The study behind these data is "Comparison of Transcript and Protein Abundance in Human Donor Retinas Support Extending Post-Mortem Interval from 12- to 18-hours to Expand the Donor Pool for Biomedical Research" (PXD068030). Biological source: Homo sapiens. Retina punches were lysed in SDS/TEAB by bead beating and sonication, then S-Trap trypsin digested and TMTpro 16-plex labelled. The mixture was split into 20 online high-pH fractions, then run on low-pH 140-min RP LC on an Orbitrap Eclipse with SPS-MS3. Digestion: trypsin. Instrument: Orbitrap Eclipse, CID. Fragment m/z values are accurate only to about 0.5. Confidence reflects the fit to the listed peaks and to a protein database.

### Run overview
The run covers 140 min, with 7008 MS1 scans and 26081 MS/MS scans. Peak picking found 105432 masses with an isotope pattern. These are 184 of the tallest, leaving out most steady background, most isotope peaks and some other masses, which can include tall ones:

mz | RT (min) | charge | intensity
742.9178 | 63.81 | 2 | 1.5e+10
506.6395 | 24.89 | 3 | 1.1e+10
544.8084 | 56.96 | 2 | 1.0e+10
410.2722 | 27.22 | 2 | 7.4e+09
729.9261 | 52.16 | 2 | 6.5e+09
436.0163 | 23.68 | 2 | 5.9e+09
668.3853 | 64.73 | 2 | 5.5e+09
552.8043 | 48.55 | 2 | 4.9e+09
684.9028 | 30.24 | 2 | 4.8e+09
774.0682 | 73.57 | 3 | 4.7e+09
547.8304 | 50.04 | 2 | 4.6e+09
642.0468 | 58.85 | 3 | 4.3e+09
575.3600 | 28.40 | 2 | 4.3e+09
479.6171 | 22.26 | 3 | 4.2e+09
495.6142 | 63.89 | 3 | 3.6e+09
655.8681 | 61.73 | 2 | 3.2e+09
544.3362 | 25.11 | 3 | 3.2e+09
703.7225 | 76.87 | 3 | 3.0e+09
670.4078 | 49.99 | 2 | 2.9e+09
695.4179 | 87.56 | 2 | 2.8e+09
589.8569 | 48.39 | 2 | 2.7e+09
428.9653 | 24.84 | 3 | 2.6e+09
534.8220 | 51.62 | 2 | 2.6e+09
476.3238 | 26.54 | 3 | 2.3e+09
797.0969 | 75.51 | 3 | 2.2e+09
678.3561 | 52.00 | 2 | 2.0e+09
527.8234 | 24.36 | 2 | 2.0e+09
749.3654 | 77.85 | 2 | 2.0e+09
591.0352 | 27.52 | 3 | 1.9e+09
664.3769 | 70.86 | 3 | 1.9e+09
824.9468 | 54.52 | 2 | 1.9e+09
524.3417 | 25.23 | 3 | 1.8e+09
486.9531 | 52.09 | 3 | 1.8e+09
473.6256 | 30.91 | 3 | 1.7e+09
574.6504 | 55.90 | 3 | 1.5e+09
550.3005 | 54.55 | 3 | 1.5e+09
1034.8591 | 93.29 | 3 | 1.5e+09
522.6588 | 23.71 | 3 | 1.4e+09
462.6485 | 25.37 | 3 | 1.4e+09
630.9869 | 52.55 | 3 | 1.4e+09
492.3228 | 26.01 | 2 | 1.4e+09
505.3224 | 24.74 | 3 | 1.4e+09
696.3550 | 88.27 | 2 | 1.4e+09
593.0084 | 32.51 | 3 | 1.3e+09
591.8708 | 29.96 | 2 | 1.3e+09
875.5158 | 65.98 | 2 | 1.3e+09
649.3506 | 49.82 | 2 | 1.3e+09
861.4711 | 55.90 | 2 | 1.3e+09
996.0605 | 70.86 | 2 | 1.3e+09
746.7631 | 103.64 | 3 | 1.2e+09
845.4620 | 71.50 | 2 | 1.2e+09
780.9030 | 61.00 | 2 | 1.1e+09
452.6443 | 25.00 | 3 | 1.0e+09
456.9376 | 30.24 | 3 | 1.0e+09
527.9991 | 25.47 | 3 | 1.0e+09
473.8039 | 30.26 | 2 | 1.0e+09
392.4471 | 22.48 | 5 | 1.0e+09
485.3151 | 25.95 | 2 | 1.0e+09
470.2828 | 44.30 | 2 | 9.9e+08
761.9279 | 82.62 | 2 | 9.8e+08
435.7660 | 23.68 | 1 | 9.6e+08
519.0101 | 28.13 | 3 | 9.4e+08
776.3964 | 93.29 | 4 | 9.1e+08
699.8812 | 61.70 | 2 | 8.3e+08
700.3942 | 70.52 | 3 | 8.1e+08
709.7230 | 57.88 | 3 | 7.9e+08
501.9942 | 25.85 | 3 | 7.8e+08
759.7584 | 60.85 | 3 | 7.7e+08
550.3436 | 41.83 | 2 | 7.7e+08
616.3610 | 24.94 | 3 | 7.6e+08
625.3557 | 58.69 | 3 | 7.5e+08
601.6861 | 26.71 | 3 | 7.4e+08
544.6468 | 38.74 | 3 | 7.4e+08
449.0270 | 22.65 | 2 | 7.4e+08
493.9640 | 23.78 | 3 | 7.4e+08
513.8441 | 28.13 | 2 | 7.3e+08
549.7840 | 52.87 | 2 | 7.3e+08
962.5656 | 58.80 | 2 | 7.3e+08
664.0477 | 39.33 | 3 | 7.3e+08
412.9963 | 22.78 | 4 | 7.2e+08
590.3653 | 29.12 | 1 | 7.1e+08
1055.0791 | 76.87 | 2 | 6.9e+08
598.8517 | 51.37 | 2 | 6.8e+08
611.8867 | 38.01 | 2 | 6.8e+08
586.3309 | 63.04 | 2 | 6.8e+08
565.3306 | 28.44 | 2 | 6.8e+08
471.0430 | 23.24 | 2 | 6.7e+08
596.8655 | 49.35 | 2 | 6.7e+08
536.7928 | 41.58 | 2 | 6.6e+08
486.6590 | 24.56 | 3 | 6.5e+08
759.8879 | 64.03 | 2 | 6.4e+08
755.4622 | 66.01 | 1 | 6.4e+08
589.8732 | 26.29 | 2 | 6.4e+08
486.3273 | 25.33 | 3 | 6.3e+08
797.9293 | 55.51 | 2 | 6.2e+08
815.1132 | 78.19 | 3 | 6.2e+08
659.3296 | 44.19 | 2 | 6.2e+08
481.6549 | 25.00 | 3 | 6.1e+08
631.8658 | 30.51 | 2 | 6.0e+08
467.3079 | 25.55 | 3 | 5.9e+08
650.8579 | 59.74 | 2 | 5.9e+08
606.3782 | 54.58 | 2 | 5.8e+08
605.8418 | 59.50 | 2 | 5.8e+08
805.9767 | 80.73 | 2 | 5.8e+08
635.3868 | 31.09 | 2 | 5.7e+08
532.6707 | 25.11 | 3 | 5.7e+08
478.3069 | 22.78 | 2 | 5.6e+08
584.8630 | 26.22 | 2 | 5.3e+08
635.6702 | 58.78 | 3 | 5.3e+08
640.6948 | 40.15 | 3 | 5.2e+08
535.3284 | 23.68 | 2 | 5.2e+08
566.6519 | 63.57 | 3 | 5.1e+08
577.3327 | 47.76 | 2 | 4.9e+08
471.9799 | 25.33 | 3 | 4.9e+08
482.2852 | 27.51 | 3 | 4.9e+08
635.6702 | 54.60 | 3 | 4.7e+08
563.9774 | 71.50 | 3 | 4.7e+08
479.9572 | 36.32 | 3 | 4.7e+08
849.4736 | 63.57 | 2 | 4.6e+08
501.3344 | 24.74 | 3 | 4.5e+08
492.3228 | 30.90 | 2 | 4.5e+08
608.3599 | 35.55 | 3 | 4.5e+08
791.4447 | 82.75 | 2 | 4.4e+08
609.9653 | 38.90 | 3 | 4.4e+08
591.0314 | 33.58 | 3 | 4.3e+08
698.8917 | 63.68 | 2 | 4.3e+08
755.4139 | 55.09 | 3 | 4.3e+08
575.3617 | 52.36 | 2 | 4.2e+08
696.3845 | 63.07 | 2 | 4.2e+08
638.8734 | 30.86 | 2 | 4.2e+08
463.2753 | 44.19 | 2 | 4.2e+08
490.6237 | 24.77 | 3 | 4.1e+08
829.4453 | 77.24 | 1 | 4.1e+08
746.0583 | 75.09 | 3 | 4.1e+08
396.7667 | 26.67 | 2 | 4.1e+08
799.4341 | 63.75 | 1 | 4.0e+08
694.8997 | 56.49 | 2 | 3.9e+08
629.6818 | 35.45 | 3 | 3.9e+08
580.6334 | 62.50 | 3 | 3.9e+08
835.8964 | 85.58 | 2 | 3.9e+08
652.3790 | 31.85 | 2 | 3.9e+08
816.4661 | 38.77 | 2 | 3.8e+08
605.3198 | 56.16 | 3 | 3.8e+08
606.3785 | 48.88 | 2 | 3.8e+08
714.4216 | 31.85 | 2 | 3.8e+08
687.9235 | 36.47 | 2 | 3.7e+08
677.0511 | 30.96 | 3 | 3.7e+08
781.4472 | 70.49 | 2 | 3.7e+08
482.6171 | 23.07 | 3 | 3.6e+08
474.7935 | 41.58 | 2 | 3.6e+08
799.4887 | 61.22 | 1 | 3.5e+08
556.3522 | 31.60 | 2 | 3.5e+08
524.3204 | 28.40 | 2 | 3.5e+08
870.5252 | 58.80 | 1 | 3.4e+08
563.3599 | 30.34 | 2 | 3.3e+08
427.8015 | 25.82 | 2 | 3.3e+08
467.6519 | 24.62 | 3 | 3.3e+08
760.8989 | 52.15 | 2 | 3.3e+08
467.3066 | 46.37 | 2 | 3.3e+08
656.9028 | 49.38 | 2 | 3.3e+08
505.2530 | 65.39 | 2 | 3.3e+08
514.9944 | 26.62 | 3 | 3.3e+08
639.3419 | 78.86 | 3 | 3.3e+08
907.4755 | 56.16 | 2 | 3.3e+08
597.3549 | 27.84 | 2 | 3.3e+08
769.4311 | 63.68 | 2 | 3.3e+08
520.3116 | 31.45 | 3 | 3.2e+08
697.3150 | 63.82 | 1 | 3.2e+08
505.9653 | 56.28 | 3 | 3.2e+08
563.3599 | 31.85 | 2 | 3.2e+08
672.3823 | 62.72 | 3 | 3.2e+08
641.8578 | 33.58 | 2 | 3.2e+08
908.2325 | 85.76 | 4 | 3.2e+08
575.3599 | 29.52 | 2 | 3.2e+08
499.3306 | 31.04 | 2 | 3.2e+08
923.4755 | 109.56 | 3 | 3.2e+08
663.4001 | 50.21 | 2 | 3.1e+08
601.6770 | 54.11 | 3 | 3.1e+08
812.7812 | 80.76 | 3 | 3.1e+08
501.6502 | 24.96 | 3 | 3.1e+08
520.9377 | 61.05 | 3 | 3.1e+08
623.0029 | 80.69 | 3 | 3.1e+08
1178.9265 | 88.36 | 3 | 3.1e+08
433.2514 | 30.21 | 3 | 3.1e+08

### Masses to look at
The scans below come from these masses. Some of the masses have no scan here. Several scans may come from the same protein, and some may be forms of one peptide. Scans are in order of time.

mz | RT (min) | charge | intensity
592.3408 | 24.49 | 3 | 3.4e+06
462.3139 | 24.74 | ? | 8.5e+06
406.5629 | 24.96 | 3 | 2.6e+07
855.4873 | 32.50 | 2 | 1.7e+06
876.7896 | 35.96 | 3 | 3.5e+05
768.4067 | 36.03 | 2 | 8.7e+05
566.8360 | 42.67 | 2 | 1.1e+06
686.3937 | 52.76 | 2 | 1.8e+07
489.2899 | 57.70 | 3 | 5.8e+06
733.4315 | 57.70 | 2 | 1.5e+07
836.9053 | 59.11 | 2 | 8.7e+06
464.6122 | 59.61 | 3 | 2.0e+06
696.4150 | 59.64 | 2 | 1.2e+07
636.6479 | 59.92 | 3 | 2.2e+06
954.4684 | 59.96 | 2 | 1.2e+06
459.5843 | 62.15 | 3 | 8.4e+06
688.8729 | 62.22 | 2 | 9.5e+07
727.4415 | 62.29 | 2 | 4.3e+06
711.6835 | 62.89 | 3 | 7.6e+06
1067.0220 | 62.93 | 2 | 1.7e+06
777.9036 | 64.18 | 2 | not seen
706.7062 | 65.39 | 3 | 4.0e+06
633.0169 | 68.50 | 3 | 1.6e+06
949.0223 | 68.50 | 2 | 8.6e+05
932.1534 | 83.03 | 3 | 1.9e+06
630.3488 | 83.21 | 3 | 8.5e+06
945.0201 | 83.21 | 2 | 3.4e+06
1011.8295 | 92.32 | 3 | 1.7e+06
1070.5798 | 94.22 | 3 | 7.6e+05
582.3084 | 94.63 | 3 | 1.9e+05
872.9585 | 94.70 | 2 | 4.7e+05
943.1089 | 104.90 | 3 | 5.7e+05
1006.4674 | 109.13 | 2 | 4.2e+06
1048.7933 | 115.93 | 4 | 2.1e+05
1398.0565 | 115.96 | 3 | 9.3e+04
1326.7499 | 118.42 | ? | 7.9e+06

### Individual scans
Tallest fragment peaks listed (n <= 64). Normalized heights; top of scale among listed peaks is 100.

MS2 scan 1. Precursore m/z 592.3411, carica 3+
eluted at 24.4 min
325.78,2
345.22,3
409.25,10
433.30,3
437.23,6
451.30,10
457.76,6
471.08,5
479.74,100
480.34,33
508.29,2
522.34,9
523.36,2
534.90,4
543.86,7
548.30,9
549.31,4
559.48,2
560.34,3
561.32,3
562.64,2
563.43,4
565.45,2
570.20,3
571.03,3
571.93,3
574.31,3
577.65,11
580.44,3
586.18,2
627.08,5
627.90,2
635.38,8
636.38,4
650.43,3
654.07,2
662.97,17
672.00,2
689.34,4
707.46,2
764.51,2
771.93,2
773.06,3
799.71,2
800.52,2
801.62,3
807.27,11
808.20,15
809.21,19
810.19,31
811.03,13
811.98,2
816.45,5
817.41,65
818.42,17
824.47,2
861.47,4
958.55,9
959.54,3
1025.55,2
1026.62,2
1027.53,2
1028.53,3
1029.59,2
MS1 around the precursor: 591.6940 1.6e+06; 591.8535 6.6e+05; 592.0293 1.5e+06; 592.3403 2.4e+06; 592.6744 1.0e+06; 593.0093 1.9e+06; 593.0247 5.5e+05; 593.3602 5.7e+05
Proposed peptides:
1) (tmtpro)-QQQQPPGGQAK(tmtpro): 99%
What each peak is:
451.30,y(1)
522.34,y(2)
650.43,y(3)
707.46,y(4)
764.51,y(5)
861.47,y(6)
958.55,y(7)
479.74,y(7)++
543.86,y(8)++
672.00,y(10)++
817.41,b(4)
409.25,b(4)++
662.97,b(10)++
523.36,y(2) 13C
818.42,b(4) 13C
959.54,y(7) 13C

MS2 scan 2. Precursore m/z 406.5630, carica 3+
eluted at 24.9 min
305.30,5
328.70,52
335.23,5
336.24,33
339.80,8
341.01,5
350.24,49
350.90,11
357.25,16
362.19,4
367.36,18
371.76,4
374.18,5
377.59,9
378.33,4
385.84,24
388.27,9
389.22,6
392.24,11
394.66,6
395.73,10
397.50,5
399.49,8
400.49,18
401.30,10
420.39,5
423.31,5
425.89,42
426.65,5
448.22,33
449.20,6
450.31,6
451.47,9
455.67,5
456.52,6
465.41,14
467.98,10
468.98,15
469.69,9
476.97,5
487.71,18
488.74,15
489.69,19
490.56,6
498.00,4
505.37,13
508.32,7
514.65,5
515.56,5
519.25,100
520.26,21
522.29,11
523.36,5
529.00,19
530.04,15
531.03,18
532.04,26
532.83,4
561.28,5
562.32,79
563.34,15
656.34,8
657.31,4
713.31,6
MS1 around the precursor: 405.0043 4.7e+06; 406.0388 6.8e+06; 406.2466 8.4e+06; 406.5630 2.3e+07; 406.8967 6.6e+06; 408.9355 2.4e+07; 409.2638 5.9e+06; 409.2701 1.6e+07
Proposed peptides:
1) (tmtpro)-SLGHAC(cam)IR: 99%
What each peak is:
448.22,y(3)
519.25,y(4)
656.34,y(5)
328.70,y(5)++
713.31,y(6)
357.25,y(6)++
392.24,b(1)
505.37,b(2)
562.32,b(3)
350.24,b(4)++
385.84,b(5)++
522.29,b(7)++
449.20,y(3) 13C
520.26,y(4) 13C
563.34,b(3) 13C
657.31,y(5) 13C

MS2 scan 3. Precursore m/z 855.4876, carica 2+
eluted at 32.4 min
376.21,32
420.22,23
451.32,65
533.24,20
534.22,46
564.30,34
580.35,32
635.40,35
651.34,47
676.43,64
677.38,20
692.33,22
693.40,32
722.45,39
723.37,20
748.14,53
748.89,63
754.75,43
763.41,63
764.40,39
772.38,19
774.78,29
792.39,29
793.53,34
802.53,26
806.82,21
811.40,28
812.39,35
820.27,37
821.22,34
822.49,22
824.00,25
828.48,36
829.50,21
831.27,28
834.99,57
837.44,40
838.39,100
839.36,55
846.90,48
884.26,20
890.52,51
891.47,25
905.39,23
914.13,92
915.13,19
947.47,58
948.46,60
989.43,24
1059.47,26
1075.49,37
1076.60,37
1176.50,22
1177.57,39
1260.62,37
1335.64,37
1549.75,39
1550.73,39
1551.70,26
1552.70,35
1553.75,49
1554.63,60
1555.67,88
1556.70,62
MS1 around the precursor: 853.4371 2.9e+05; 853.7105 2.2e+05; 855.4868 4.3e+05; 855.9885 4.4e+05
Proposed peptides:
1) (tmtpro)-ASATGAGPAAAEK(tmtpro): 99%
What each peak is:
451.32,y(1)
580.35,y(2)
651.34,y(3)
722.45,y(4)
793.53,y(5)
890.52,y(6)
947.47,y(7)
1075.49,y(9)
1176.50,y(10)
376.21,b(1)
534.22,b(3)
635.40,b(4)
692.33,b(5)
763.41,b(6)
1059.47,b(10)
802.53,b(7)-H2O
792.39,a(7)
723.37,y(4) 13C
764.40,b(6) 13C
891.47,y(6) 13C

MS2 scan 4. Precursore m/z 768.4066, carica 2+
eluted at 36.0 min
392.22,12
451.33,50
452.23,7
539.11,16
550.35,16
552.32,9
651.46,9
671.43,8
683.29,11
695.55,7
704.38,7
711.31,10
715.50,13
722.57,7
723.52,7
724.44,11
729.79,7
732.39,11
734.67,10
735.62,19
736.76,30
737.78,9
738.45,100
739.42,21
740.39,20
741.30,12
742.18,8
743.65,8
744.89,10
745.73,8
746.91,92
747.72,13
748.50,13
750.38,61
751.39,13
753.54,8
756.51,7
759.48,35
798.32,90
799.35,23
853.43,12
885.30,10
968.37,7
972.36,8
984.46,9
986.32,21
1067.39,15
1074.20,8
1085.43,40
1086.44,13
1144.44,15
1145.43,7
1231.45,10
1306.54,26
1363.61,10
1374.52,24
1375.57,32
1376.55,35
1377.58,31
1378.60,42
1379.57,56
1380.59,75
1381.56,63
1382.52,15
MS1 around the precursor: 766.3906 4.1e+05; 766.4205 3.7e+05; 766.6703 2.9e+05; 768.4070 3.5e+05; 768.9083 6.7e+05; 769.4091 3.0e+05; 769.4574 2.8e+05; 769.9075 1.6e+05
Proposed peptides:
1) (tmtpro)-SC(cam)MDSTVK(tmtpro): 99%
What each peak is:
451.33,y(1)
550.35,y(2)
651.46,y(3)
738.45,y(4)
853.43,y(5)
984.46,y(6)
1144.44,y(7)
392.22,b(1)
552.32,b(2)
683.29,b(3)
798.32,b(4)
885.30,b(5)
986.32,b(6)
1085.43,b(7)
968.37,b(6)-H2O
1067.39,b(7)-H2O
759.48,parent-H2O++
452.23,y(1) 13C
739.42,y(4) 13C
799.35,b(4) 13C
1086.44,b(7) 13C
1145.43,y(7) 13C

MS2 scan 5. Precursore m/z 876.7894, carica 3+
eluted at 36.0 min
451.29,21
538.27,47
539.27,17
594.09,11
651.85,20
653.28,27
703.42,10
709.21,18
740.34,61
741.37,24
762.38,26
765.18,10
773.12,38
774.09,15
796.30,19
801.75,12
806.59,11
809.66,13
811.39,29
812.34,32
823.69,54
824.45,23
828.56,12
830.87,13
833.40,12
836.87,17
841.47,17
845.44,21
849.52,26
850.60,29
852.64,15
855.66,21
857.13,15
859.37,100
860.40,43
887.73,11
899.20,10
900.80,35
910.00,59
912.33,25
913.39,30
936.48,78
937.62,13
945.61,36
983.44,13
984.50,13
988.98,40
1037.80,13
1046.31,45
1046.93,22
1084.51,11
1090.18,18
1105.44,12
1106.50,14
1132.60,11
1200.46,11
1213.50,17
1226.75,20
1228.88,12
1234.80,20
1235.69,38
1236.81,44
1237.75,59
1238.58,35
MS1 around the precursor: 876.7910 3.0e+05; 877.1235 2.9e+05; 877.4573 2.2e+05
Proposed peptides:
1) (tmtpro)-MRPNSNTPVNETATASDSK(tmtpro): 99%
What each peak is:
451.29,y(1)
538.27,y(2)
653.28,y(3)
740.34,y(4)
811.39,y(5)
912.33,y(6)
983.44,y(7)
1084.51,y(8)
1213.50,y(9)
762.38,y(12)++
913.39,y(15)++
1105.44,b(7)
773.12,b(11)++
823.69,b(12)++
859.37,b(13)++
988.98,b(16)++
1046.31,b(17)++
539.27,y(2) 13C
741.37,y(4) 13C

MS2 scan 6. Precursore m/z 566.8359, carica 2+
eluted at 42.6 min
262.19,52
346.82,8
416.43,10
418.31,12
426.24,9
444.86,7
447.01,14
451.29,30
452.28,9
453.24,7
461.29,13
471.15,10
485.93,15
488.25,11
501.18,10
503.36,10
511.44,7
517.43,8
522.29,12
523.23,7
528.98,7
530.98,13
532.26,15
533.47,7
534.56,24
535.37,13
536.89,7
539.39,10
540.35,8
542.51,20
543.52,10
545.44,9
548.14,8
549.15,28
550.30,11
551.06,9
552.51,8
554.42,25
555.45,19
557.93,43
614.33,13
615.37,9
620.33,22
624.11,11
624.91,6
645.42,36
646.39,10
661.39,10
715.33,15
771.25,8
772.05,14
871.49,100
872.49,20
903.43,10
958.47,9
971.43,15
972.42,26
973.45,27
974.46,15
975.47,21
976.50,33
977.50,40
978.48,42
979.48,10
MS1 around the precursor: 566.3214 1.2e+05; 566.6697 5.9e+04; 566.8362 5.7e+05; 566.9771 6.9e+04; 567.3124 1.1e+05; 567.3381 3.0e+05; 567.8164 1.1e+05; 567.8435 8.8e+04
Proposed peptides:
1) (tmtpro)-INLPESR: 85%
What each peak is:
262.19,y(2)
488.25,y(4)
715.33,y(6)
418.31,b(1)
532.26,b(2)
645.42,b(3)
871.49,b(5)
958.47,b(6)
471.15,y(4)-NH3
557.93,parent-H2O++
646.39,b(3) 13C
872.49,b(5) 13C

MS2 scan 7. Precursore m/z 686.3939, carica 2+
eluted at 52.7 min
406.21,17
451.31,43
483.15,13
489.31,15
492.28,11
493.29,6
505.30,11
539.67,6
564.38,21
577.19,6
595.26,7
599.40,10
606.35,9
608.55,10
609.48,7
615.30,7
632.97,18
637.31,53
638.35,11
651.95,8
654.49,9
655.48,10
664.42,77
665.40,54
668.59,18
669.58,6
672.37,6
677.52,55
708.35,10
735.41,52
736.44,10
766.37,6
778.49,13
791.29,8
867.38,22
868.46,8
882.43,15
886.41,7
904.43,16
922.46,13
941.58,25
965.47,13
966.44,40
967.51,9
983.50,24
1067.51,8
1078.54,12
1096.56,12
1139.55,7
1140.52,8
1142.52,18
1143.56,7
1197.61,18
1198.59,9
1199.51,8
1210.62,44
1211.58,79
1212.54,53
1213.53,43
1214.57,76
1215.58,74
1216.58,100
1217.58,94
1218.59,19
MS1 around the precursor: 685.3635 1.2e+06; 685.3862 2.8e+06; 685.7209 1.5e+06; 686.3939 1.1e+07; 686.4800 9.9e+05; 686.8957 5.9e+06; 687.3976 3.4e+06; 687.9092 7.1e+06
Proposed peptides:
1) (tmtpro)-TVTEFTITR: 99%
What each peak is:
637.31,y(5)
766.37,y(6)
867.38,y(7)
966.44,y(8)
406.21,b(1)
505.30,b(2)
606.35,b(3)
735.41,b(4)
882.43,b(5)
983.50,b(6)
1096.56,b(7)
1197.61,b(8)
965.47,b(6)-H2O
1078.54,b(7)-H2O
677.52,parent-H2O++
638.35,y(5) 13C
736.44,b(4) 13C
868.46,y(7) 13C
967.51,y(8) 13C
1198.59,b(8) 13C

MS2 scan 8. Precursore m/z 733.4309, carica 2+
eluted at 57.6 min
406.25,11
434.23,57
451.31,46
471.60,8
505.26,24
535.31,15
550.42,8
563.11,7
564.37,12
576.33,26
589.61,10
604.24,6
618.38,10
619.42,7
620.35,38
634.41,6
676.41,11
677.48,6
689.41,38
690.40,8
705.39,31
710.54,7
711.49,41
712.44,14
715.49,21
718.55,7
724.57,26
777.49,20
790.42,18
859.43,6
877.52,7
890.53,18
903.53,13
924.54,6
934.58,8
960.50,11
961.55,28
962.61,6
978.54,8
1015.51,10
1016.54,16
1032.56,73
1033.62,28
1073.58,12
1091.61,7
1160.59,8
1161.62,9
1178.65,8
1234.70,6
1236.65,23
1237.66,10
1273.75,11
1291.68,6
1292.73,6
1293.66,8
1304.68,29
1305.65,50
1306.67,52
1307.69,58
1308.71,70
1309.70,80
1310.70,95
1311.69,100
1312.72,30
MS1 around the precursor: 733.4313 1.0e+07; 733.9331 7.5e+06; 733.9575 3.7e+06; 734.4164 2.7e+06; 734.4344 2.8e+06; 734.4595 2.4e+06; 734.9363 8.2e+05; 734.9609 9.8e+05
Proposed peptides:
1) (tmtpro)-EAALTSTISLR: 99%
What each peak is:
676.41,y(6)
777.49,y(7)
890.53,y(8)
961.55,y(9)
1032.56,y(10)
434.23,b(1)
505.26,b(2)
576.33,b(3)
689.41,b(4)
790.42,b(5)
877.52,b(6)
978.54,b(7)
1091.61,b(8)
1178.65,b(9)
1291.68,b(10)
1015.51,y(10)-NH3
859.43,b(6)-H2O
960.50,b(7)-H2O
1073.58,b(8)-H2O
1160.59,b(9)-H2O
1273.75,b(10)-H2O
406.25,a(1)
724.57,parent-H2O++
677.48,y(6) 13C
690.40,b(4) 13C
962.61,y(9) 13C
1033.62,y(10) 13C
1292.73,b(10) 13C

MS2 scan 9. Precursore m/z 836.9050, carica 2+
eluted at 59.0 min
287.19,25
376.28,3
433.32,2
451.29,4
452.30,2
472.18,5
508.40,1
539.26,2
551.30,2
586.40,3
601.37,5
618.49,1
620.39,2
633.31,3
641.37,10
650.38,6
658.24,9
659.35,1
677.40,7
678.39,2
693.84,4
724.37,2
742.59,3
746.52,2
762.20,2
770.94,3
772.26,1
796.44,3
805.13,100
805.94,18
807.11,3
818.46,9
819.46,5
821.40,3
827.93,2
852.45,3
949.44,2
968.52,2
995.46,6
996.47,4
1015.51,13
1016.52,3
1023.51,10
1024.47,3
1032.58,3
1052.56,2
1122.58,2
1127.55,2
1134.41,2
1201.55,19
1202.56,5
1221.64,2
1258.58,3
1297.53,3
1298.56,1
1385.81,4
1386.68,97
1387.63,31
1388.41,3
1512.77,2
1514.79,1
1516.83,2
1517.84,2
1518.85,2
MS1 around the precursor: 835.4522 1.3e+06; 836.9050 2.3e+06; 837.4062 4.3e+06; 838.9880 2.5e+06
Proposed peptides:
1) (tmtpro)-AYGQQYWGQPGN: 99%
What each peak is:
287.19,y(3)
472.18,y(5)
658.24,y(6)
821.40,y(7)
1297.53,y(11)
376.28,b(1)
539.26,b(2)
724.37,b(4)
852.45,b(5)
1015.51,b(6)
1201.55,b(7)
1258.58,b(8)
1386.68,b(9)
641.37,y(6)-NH3
659.35,y(6) 13C
1016.52,b(6) 13C
1202.56,b(7) 13C
1298.56,y(11) 13C
1387.63,b(9) 13C

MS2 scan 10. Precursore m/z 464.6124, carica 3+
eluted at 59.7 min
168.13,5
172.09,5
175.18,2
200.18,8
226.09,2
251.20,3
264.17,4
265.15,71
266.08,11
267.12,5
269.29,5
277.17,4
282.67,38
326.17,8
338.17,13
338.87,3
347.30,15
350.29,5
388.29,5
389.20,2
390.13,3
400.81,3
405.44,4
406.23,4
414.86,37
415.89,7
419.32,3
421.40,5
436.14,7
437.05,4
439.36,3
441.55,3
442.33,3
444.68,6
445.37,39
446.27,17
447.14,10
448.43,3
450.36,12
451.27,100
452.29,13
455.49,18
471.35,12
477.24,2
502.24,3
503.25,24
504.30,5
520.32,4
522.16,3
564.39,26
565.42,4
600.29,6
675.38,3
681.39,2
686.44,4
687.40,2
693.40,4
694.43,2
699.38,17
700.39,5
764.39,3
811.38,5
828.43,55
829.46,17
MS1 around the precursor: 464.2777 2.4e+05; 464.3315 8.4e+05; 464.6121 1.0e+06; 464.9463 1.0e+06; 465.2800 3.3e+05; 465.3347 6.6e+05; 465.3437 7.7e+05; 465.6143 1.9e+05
Proposed peptides:
1) FNQLPVELK(tmtpro): 99%
What each peak is:
451.27,y(1)
564.39,y(2)
282.67,y(2)++
693.40,y(3)
347.30,y(3)++
445.37,y(5)++
390.13,b(3)
503.25,b(4)
600.29,b(5)
699.38,b(6)
828.43,b(7)
414.86,b(7)++
471.35,b(8)++
675.38,y(3)-H2O
681.39,b(6)-H2O
452.29,y(1) 13C
504.30,b(4) 13C
565.42,y(2) 13C
694.43,y(3) 13C
700.39,b(6) 13C
829.46,b(7) 13C

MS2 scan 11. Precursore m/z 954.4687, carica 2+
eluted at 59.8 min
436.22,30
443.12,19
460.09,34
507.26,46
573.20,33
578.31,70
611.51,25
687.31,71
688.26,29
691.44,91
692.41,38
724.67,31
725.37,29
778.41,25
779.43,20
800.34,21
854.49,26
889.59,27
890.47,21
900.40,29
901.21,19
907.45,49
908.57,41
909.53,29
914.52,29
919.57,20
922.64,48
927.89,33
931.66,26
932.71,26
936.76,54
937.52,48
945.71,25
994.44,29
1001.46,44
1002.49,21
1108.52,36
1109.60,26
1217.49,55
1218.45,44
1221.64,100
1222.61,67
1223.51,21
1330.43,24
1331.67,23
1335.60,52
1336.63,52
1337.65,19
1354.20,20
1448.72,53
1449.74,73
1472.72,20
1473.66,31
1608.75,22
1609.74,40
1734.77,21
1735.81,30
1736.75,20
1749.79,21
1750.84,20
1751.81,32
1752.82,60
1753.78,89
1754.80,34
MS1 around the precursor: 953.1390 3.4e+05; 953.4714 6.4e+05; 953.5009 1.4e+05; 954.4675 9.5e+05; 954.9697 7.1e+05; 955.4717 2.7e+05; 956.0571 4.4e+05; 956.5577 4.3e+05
Proposed peptides:
1) (tmtpro)-MAAISESNINLC(cam)GSH: 99%
What each peak is:
460.09,y(4)
573.20,y(5)
687.31,y(6)
800.34,y(7)
914.52,y(8)
1001.46,y(9)
1217.49,y(11)
1330.43,y(12)
1472.72,y(14)
436.22,b(1)
507.26,b(2)
578.31,b(3)
691.44,b(4)
778.41,b(5)
907.45,b(6)
994.44,b(7)
1108.52,b(8)
1221.64,b(9)
1335.60,b(10)
1448.72,b(11)
1608.75,b(12)
1752.82,b(14)
443.12,y(4)-NH3
889.59,b(6)-H2O
1734.77,b(14)-H2O
1735.81,b(14)-NH3
945.71,parent-H2O++
688.26,y(6) 13C
692.41,b(4) 13C
1002.49,y(9) 13C
1109.60,b(8) 13C
1218.45,y(11) 13C
1222.61,b(9) 13C
1336.63,b(10) 13C
1736.75,b(14)-NH3 13C

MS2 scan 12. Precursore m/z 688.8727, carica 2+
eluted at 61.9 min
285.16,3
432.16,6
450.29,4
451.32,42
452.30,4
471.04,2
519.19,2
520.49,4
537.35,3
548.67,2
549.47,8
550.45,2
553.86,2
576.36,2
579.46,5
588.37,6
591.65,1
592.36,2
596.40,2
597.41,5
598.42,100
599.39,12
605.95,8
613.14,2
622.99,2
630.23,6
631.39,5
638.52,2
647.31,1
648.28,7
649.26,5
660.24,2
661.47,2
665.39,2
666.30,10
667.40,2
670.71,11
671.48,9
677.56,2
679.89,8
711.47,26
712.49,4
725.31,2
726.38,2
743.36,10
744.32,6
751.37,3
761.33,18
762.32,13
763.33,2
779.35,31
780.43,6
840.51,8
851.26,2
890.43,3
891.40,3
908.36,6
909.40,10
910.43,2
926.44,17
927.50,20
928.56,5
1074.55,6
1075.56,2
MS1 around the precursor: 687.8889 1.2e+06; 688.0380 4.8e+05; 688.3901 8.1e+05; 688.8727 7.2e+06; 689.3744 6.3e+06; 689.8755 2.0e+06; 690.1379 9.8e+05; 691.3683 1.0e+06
Proposed peptides:
1) NSTFSEIFK(tmtpro): 99%
What each peak is:
451.32,y(1)
598.42,y(2)
711.47,y(3)
840.51,y(4)
927.50,y(5)
1074.55,y(6)
588.37,y(7)++
450.29,b(4)
537.35,b(5)
666.30,b(6)
779.35,b(7)
926.44,b(8)
285.16,b(3)-H2O
432.16,b(4)-H2O
519.19,b(5)-H2O
648.28,b(6)-H2O
761.33,b(7)-H2O
908.36,b(8)-H2O
909.40,b(8)-NH3
751.37,a(7)
679.89,parent-H2O++
452.30,y(1) 13C
599.39,y(2) 13C
667.40,b(6) 13C
712.49,y(3) 13C
780.43,b(7) 13C
928.56,y(5) 13C
1075.56,y(6) 13C

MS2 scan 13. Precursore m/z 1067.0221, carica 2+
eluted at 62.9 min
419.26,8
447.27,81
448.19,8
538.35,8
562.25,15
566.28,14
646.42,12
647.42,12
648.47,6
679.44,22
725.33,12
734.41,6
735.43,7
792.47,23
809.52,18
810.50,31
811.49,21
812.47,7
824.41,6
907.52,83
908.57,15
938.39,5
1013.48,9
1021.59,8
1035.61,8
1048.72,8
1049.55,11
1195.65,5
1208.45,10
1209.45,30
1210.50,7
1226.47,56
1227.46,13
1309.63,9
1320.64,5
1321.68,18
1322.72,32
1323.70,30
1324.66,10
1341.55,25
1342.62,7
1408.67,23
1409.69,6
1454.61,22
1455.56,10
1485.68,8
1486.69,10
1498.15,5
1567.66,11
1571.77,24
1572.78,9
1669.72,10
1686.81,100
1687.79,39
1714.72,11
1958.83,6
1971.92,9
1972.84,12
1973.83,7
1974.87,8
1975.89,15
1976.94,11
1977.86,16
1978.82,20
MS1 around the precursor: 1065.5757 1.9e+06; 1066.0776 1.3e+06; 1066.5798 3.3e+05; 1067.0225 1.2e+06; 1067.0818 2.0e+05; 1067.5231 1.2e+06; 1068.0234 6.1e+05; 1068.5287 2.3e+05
Proposed peptides:
1) (tmtpro)-NFILDQC(cam)NVYN(deam)SGQR: 98%
What each peak is:
447.27,y(4)
562.25,y(5)
725.33,y(6)
824.41,y(7)
938.39,y(8)
1226.47,y(10)
1341.55,y(11)
1454.61,y(12)
1567.66,y(13)
1714.72,y(14)
419.26,b(1)
566.28,b(2)
679.44,b(3)
792.47,b(4)
907.52,b(5)
1035.61,b(6)
1195.65,b(7)
1309.63,b(8)
1408.67,b(9)
1571.77,b(10)
1686.81,b(11)
1958.83,b(14)
1208.45,y(10)-H2O
1209.45,y(10)-NH3
1669.72,b(11)-NH3
538.35,a(2)
448.19,y(4) 13C
908.57,b(5) 13C
1210.50,y(10)-NH3 13C
1227.46,y(10) 13C
1342.62,y(11) 13C
1409.69,b(9) 13C
1455.56,y(12) 13C
1572.78,b(10) 13C
1687.79,b(11) 13C

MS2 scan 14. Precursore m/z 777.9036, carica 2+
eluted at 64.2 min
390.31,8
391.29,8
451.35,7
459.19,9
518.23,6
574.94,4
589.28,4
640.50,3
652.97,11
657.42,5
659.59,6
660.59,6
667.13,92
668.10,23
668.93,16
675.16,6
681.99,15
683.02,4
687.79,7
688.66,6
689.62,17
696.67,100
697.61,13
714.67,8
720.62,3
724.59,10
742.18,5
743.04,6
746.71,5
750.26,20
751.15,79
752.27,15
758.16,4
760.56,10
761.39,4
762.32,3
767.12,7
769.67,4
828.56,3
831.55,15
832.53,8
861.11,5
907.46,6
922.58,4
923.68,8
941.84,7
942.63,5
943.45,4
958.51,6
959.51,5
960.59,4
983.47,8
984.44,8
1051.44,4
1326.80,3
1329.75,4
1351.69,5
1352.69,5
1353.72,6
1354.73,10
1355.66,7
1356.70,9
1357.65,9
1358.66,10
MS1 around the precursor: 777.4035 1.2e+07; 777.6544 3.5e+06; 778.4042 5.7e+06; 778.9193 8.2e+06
Proposed peptides: unknown

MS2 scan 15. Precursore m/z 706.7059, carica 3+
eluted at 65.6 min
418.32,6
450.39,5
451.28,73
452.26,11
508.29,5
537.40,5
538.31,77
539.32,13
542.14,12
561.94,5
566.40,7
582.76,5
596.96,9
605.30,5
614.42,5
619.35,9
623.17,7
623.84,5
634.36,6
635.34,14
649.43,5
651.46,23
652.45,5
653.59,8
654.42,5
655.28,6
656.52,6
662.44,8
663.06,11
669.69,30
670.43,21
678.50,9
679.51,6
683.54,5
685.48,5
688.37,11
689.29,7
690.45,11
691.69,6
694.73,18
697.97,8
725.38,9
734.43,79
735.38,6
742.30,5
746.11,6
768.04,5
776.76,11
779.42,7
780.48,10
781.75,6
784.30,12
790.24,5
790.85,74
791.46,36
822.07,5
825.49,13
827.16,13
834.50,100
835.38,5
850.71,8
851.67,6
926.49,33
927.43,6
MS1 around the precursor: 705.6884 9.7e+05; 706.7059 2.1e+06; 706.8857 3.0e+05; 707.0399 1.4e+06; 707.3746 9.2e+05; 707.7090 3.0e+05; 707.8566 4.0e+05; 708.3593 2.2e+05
Proposed peptides:
1) (tmtpro)-NSLC(cam)FPEDAEISK(tmtpro): 99%
What each peak is:
451.28,y(1)
538.31,y(2)
651.46,y(3)
780.48,y(4)
596.96,y(8)++
670.43,y(9)++
619.35,b(3)
779.42,b(4)
926.49,b(5)
669.69,b(9)++
734.43,b(10)++
790.85,b(11)++
834.50,b(12)++
725.38,b(10)-H2O++
825.49,b(12)-H2O++
452.26,y(1) 13C
539.32,y(2) 13C
652.45,y(3) 13C
927.43,b(5) 13C

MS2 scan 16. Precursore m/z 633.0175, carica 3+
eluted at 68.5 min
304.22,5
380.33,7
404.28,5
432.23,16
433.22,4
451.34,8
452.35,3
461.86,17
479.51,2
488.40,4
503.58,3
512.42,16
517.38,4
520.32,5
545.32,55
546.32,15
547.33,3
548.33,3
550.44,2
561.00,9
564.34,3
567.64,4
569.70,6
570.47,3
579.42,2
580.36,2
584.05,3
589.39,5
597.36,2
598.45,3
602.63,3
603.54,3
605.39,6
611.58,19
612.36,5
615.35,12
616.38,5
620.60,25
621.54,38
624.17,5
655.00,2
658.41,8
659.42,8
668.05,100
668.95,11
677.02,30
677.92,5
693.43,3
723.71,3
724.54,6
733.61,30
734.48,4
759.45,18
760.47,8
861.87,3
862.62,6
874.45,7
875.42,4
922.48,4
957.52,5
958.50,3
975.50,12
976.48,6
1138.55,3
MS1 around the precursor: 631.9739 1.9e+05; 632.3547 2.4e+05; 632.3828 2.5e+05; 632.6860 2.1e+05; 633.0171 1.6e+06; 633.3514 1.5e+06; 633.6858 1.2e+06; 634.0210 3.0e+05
Proposed peptides:
1) (tmtpro)-VLNQYTDTIIQER: 99%
What each peak is:
304.22,y(2)
432.23,y(3)
545.32,y(4)
658.41,y(5)
874.45,y(7)
975.50,y(8)
488.40,y(8)++
404.28,b(1)
517.38,b(2)
922.48,b(5)
461.86,b(5)++
512.42,b(6)++
620.60,b(8)++
677.02,b(9)++
733.61,b(10)++
957.52,y(8)-H2O
611.58,b(8)-H2O++
668.05,b(9)-H2O++
561.00,b(7)-H2O++ or y(9)-H2O++
759.45,y(6) or b(4)
433.22,y(3) 13C
546.32,y(4) 13C
875.42,y(7) 13C
976.48,y(8) 13C

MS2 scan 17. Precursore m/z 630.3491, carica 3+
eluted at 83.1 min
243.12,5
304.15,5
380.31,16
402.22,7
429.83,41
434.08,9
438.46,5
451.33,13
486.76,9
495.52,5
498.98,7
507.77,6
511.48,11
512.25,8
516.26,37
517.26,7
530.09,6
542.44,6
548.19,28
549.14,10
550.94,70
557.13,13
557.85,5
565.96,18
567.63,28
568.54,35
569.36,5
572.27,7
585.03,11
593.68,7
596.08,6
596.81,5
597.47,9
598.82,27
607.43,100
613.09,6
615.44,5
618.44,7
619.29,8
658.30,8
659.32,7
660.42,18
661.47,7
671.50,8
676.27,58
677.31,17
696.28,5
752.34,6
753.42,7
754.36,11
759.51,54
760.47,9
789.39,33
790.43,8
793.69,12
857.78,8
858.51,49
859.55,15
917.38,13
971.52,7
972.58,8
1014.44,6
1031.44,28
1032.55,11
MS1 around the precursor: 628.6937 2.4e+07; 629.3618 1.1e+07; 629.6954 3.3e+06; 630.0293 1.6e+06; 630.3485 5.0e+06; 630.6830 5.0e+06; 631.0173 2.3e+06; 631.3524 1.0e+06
Proposed peptides:
1) (tmtpro)-ILEVVNQIQDEER: 99%
What each peak is:
304.15,y(2)
548.19,y(4)
676.27,y(5)
789.39,y(6)
917.38,y(7)
1031.44,y(8)
516.26,y(8)++
565.96,y(9)++
615.44,y(10)++
660.42,b(3)
759.51,b(4)
380.31,b(4)++
858.51,b(5)
429.83,b(5)++
972.58,b(6)
486.76,b(6)++
550.94,b(7)++
607.43,b(8)++
671.50,b(9)++
793.69,b(11)++
658.30,y(5)-H2O
1014.44,y(8)-NH3
549.14,y(4) 13C
661.47,b(3) 13C
677.31,y(5) 13C
760.47,b(4) 13C
790.43,y(6) 13C
859.55,b(5) 13C
1032.55,y(8) 13C

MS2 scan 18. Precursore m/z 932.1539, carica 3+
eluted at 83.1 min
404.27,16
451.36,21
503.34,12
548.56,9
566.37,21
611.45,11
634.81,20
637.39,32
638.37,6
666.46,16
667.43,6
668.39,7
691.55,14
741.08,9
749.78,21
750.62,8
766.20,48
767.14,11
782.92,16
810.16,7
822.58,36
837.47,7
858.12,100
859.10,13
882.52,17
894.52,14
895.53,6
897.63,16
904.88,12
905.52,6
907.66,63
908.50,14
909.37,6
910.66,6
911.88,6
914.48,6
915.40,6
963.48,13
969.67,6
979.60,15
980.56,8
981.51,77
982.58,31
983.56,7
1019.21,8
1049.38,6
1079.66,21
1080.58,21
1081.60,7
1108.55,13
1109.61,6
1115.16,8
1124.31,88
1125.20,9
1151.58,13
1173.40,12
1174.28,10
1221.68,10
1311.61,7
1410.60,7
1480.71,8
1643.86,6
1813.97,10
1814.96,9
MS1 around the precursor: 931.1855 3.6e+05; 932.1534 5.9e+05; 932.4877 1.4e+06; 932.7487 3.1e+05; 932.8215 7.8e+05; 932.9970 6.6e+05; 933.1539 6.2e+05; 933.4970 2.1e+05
Proposed peptides:
1) (tmtpro)-VVYGGGAAEISC(triox)ALAVSQEADK(tmtpro): 85%
What each peak is:
451.36,y(1)
566.37,y(2)
637.39,y(3)
894.52,y(5)
981.51,y(6)
1151.58,y(8)
668.39,y(10)++
404.27,b(1)
503.34,b(2)
666.46,b(3)
837.47,b(6)
1108.55,b(9)
1221.68,b(10)
611.45,b(10)++
766.20,b(13)++
1643.86,b(14)
822.58,b(14)++
858.12,b(15)++
1813.97,b(16)
907.66,b(16)++
1079.66,b(19)++
1115.16,b(20)++
963.48,y(6)-H2O
979.60,b(8) or y(16)++
667.43,b(3) 13C
895.53,y(5) 13C
982.58,y(6) 13C
1109.61,b(9) 13C
1814.96,b(16) 13C

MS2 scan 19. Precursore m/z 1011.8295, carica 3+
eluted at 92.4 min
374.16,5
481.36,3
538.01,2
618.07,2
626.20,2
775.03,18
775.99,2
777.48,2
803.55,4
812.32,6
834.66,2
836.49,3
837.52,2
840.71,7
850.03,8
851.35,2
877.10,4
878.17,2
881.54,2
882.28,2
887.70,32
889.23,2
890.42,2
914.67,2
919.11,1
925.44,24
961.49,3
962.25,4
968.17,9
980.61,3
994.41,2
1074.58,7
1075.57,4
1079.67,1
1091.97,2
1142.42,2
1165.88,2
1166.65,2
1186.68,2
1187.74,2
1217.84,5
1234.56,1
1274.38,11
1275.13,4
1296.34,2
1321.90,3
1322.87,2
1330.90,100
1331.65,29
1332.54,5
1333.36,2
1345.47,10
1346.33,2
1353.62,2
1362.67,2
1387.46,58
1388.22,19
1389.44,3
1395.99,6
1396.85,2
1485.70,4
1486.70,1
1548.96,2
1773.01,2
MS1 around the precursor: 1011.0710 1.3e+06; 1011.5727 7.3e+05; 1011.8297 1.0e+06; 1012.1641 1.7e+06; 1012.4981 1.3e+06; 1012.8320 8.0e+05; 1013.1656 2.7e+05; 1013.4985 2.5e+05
Proposed peptides:
1) (tmtpro)-ETGANLAIC(cam)QWGFDDEANHLLLQN: 99%
What each peak is:
374.16,y(3)
1485.70,y(13)
836.49,y(14)++
980.61,y(16)++
890.42,b(6)
961.49,b(7)
481.36,b(7)++
1074.58,b(8)
775.03,b(11)++
803.55,b(12)++
877.10,b(13)++
1217.84,b(19)++
1274.38,b(20)++
1330.90,b(21)++
887.70,b(21)+++
1387.46,b(22)++
1345.47,b(10)-NH3
925.44,b(14)-H2O++
1075.57,b(8) 13C
1346.33,b(10)-NH3 13C
1486.70,y(13) 13C

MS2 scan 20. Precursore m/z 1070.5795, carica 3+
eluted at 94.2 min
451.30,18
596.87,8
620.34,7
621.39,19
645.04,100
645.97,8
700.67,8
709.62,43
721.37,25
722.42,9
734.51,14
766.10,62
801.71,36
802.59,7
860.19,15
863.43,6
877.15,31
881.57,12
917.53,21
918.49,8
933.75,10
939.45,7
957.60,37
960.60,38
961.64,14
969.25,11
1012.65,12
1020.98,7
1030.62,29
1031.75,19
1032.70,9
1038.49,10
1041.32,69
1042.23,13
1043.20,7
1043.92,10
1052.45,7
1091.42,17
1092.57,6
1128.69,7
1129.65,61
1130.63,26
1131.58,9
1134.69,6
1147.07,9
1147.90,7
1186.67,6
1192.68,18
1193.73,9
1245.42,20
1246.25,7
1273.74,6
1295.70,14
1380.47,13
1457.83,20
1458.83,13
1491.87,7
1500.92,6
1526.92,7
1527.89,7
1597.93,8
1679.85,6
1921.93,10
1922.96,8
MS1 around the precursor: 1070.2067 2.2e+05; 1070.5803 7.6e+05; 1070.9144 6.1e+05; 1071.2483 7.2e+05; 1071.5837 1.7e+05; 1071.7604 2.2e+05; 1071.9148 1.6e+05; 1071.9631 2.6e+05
Proposed peptides:
1) (tmtpro)-GEETPVIVGSALC(triox)ALEGRDPELGLK(tmtpro): 90%
What each peak is:
451.30,y(1)
621.39,y(3)
734.51,y(4)
863.43,y(5)
960.60,y(6)
645.04,y(9)++
709.62,y(10)++
766.10,y(11)++
801.71,y(12)++
877.15,y(13)++
933.75,y(14)++
969.25,y(15)++
1041.32,y(17)++
1147.07,y(19)++
1245.42,y(21)++
620.34,b(3)
721.37,b(4)
917.53,b(6)
1030.62,b(7)
1129.65,b(8)
1186.67,b(9)
1273.74,b(10)
1457.83,b(12)
1679.85,b(14)
1921.93,b(16)
1380.47,b(24)++
1012.65,y(16)++ or b(7)-H2O
722.42,b(4) 13C
918.49,b(6) 13C
1031.75,b(7) 13C
1130.63,b(8) 13C
1458.83,b(12) 13C
1922.96,b(16) 13C

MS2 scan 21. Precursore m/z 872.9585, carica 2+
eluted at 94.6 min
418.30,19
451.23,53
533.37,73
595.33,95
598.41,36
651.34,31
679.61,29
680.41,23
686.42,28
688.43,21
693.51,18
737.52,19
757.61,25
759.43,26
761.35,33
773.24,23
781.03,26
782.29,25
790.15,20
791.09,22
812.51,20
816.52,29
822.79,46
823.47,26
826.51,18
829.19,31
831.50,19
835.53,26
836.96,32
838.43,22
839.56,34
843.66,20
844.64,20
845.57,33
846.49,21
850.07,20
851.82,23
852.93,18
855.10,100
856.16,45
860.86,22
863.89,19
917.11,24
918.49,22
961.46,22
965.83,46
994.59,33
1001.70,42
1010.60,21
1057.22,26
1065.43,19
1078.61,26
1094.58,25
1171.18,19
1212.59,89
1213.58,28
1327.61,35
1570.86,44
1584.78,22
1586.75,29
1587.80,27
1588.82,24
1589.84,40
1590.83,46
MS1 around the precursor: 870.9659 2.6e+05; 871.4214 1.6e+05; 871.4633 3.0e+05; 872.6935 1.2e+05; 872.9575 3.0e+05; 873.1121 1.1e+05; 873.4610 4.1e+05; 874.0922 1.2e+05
Proposed peptides:
1) (tmtpro)-LDFGEVETFLDR: 99%
What each peak is:
651.34,y(5)
1065.43,y(9)
1212.59,y(10)
1327.61,y(11)
418.30,b(1)
533.37,b(2)
680.41,b(3)
737.52,b(4)
1094.58,b(7)
1570.86,b(11)
838.43,a(5)
863.89,parent-H2O++
1213.58,y(10) 13C

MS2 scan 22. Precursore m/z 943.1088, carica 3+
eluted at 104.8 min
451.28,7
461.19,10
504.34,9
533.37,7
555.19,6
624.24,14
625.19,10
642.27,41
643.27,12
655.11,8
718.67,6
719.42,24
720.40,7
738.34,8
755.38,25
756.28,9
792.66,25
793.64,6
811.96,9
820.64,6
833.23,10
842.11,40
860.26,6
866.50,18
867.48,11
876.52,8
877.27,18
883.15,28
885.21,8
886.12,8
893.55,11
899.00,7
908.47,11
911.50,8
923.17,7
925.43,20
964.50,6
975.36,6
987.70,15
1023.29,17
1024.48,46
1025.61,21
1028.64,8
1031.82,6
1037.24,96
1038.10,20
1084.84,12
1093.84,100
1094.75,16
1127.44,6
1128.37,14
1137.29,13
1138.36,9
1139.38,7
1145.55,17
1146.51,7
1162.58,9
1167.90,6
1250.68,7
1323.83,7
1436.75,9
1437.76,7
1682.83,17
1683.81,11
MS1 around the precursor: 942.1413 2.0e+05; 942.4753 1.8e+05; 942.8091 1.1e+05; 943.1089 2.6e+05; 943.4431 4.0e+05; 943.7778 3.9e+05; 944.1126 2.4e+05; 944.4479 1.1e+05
Proposed peptides:
1) (tmtpro)-DIWFGTPEGEFVSM(ox)GVISDGNSY: 99%
What each peak is:
555.19,y(5)
642.27,y(6)
755.38,y(7)
911.50,y(9)
1145.55,y(11)
533.37,b(2)
719.42,b(3)
866.50,b(4)
1024.48,b(6)
1250.68,b(8)
1436.75,b(10)
792.66,b(11)++
1682.83,b(12)
842.11,b(12)++
987.70,b(15)++
1037.24,b(16)++
1093.84,b(17)++
1137.29,b(18)++
1323.83,b(22)++
624.24,y(6)-H2O
738.34,y(7)-NH3
1127.44,y(11)-H2O
833.23,b(12)-H2O++
876.52,b(13)-H2O++
1084.84,b(17)-H2O++
1128.37,b(18)-H2O++ or y(11)-NH3
643.27,y(6) 13C
720.40,b(3) 13C
756.28,y(7) 13C
867.48,b(4) 13C
1025.61,b(6) 13C
1146.51,y(11) 13C
1437.76,b(10) 13C
1683.81,b(12) 13C

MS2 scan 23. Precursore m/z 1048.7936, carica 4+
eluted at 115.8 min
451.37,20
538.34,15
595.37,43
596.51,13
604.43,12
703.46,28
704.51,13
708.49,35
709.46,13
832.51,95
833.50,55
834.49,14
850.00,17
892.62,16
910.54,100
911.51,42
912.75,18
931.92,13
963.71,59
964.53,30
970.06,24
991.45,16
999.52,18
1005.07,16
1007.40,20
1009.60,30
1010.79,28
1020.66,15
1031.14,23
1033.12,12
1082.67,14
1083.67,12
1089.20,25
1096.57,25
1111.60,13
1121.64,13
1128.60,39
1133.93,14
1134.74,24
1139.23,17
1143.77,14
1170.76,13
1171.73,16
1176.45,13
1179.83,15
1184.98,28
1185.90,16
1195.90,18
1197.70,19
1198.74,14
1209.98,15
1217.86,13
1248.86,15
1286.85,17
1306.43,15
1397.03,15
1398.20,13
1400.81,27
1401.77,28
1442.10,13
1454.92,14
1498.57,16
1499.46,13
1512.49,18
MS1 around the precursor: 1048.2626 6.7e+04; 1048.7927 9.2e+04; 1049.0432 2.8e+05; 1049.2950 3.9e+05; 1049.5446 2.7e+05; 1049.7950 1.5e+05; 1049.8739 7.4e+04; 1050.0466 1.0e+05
Proposed peptides:
1) (tmtpro)-WLVEPQIDDPNSNLEEAINEAEAITSVN(deam)SLGSK(tmtpro): 95%
What each peak is:
451.37,y(1)
538.34,y(2)
595.37,y(3)
708.49,y(4)
910.54,y(6)
1009.60,y(7)
1096.57,y(8)
1197.70,y(9)
1005.07,y(17)++
1397.03,y(24)++
604.43,b(2)
703.46,b(3)
832.51,b(4)
1170.76,b(7)
1400.81,b(9)
963.71,b(14)++
1306.43,b(20)++
1498.57,b(24)++
596.51,y(3) 13C
704.51,b(3) 13C
709.46,y(4) 13C
833.50,b(4) 13C
911.51,y(6) 13C
1198.74,y(9) 13C
1401.77,b(9) 13C

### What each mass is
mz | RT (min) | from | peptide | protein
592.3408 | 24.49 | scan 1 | (tmtpro)-QQQQPPGGQAK(tmtpro) | CRX
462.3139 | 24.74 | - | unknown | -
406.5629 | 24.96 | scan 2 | (tmtpro)-SLGHAC(cam)IR | ABHD10
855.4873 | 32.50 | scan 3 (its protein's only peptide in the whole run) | (tmtpro)-ASATGAGPAAAEK(tmtpro) | HCN1 (rests on one peptide)
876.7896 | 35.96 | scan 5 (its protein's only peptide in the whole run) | (tmtpro)-MRPNSNTPVNETATASDSK(tmtpro) | ZNF609 (rests on one peptide)
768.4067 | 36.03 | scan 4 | (tmtpro)-SC(cam)MDSTVK(tmtpro) | CNGB1
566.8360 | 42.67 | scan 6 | (tmtpro)-INLPESR | CRX (or a close relative)
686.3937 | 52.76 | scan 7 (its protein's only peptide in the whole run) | (tmtpro)-TVTEFTITR | TNR (rests on one peptide)
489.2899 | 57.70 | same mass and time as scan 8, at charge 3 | (tmtpro)-EAALTSTISLR | CNGB1
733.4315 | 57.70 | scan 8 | (tmtpro)-EAALTSTISLR | CNGB1
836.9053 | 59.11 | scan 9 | (tmtpro)-AYGQQYWGQPGN | HNRNPUL2
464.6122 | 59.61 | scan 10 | FNQLPVELK(tmtpro) | ABHD10
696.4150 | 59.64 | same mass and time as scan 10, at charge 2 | FNQLPVELK(tmtpro) | ABHD10
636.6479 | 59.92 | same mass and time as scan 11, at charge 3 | (tmtpro)-MAAISESNINLC(cam)GSH | TKT
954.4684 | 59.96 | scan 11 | (tmtpro)-MAAISESNINLC(cam)GSH | TKT
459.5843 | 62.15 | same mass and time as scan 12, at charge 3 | NSTFSEIFK(tmtpro) | TKT
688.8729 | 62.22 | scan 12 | NSTFSEIFK(tmtpro) | TKT
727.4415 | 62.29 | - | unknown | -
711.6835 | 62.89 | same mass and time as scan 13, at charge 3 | (tmtpro)-NFILDQC(cam)NVYN(deam)SGQR | HNRNPUL2
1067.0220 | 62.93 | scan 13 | (tmtpro)-NFILDQC(cam)NVYN(deam)SGQR | HNRNPUL2
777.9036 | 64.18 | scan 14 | unknown | -
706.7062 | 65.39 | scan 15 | (tmtpro)-NSLC(cam)FPEDAEISK(tmtpro) | ROCK2
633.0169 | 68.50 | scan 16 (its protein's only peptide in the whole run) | (tmtpro)-VLNQYTDTIIQER | CYP4X1 (rests on one peptide)
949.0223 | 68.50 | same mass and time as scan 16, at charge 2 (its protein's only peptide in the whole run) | (tmtpro)-VLNQYTDTIIQER | CYP4X1 (rests on one peptide)
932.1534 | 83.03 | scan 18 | (tmtpro)-VVYGGGAAEISC(triox)ALAVSQEADK(tmtpro) | CCT5
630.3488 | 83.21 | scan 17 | (tmtpro)-ILEVVNQIQDEER | ENDOD1
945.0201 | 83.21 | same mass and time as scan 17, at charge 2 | (tmtpro)-ILEVVNQIQDEER | ENDOD1
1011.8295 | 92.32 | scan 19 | (tmtpro)-ETGANLAIC(cam)QWGFDDEANHLLLQN | CCT5
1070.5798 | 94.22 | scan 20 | (tmtpro)-GEETPVIVGSALC(triox)ALEGRDPELGLK(tmtpro) | TUFM
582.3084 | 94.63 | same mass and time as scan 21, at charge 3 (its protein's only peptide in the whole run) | (tmtpro)-LDFGEVETFLDR | PDE11A (rests on one peptide)
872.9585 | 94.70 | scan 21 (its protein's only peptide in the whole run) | (tmtpro)-LDFGEVETFLDR | PDE11A (rests on one peptide)
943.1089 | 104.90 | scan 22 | (tmtpro)-DIWFGTPEGEFVSM(ox)GVISDGNSY | MDH1
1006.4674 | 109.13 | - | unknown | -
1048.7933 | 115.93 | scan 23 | (tmtpro)-WLVEPQIDDPNSNLEEAINEAEAITSVN(deam)SLGSK(tmtpro) | ENDOD1
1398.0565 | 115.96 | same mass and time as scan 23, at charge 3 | (tmtpro)-WLVEPQIDDPNSNLEEAINEAEAITSVN(deam)SLGSK(tmtpro) | ENDOD1
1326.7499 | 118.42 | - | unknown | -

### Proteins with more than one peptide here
- Scans 1 and 6: 2 peptides of Cone-rod homeobox protein (CRX, O43186). These scans cover residues 76-82 and 103-113 of its 299 residues. 1 of the peptides could also come from a close relative.
- Scans 2 and 10: 2 peptides of Palmitoyl-protein thioesterase ABHD10, mitochondrial (ABHD10, Q9NUJ1). These scans cover residues 102-109 and 186-194 of its 306 residues.
- Scans 4 and 8: 2 peptides of Cyclic nucleotide-gated channel beta-1 (CNGB1, Q14028). These scans cover residues 76-86 and 895-902 of its 1251 residues.
- Scans 9 and 13: 2 peptides of Heterogeneous nuclear ribonucleoprotein U-like protein 2 (HNRNPUL2, Q1KMD3). These scans cover residues 532-546 and 672-683 of its 747 residues.
- Scans 11 and 12: 2 peptides of Transketolase (TKT, P29401). These scans cover residues 344-352 and 402-416 of its 623 residues.
- Scans 17 and 23: 2 peptides of Endonuclease domain-containing 1 protein (ENDOD1, O94919). These scans cover residues 95-127 and 282-294 of its 500 residues.
- Scans 18 and 19: 2 peptides of T-complex protein 1 subunit epsilon (CCT5, P48643). These scans cover residues 294-317 and 418-439 of its 541 residues.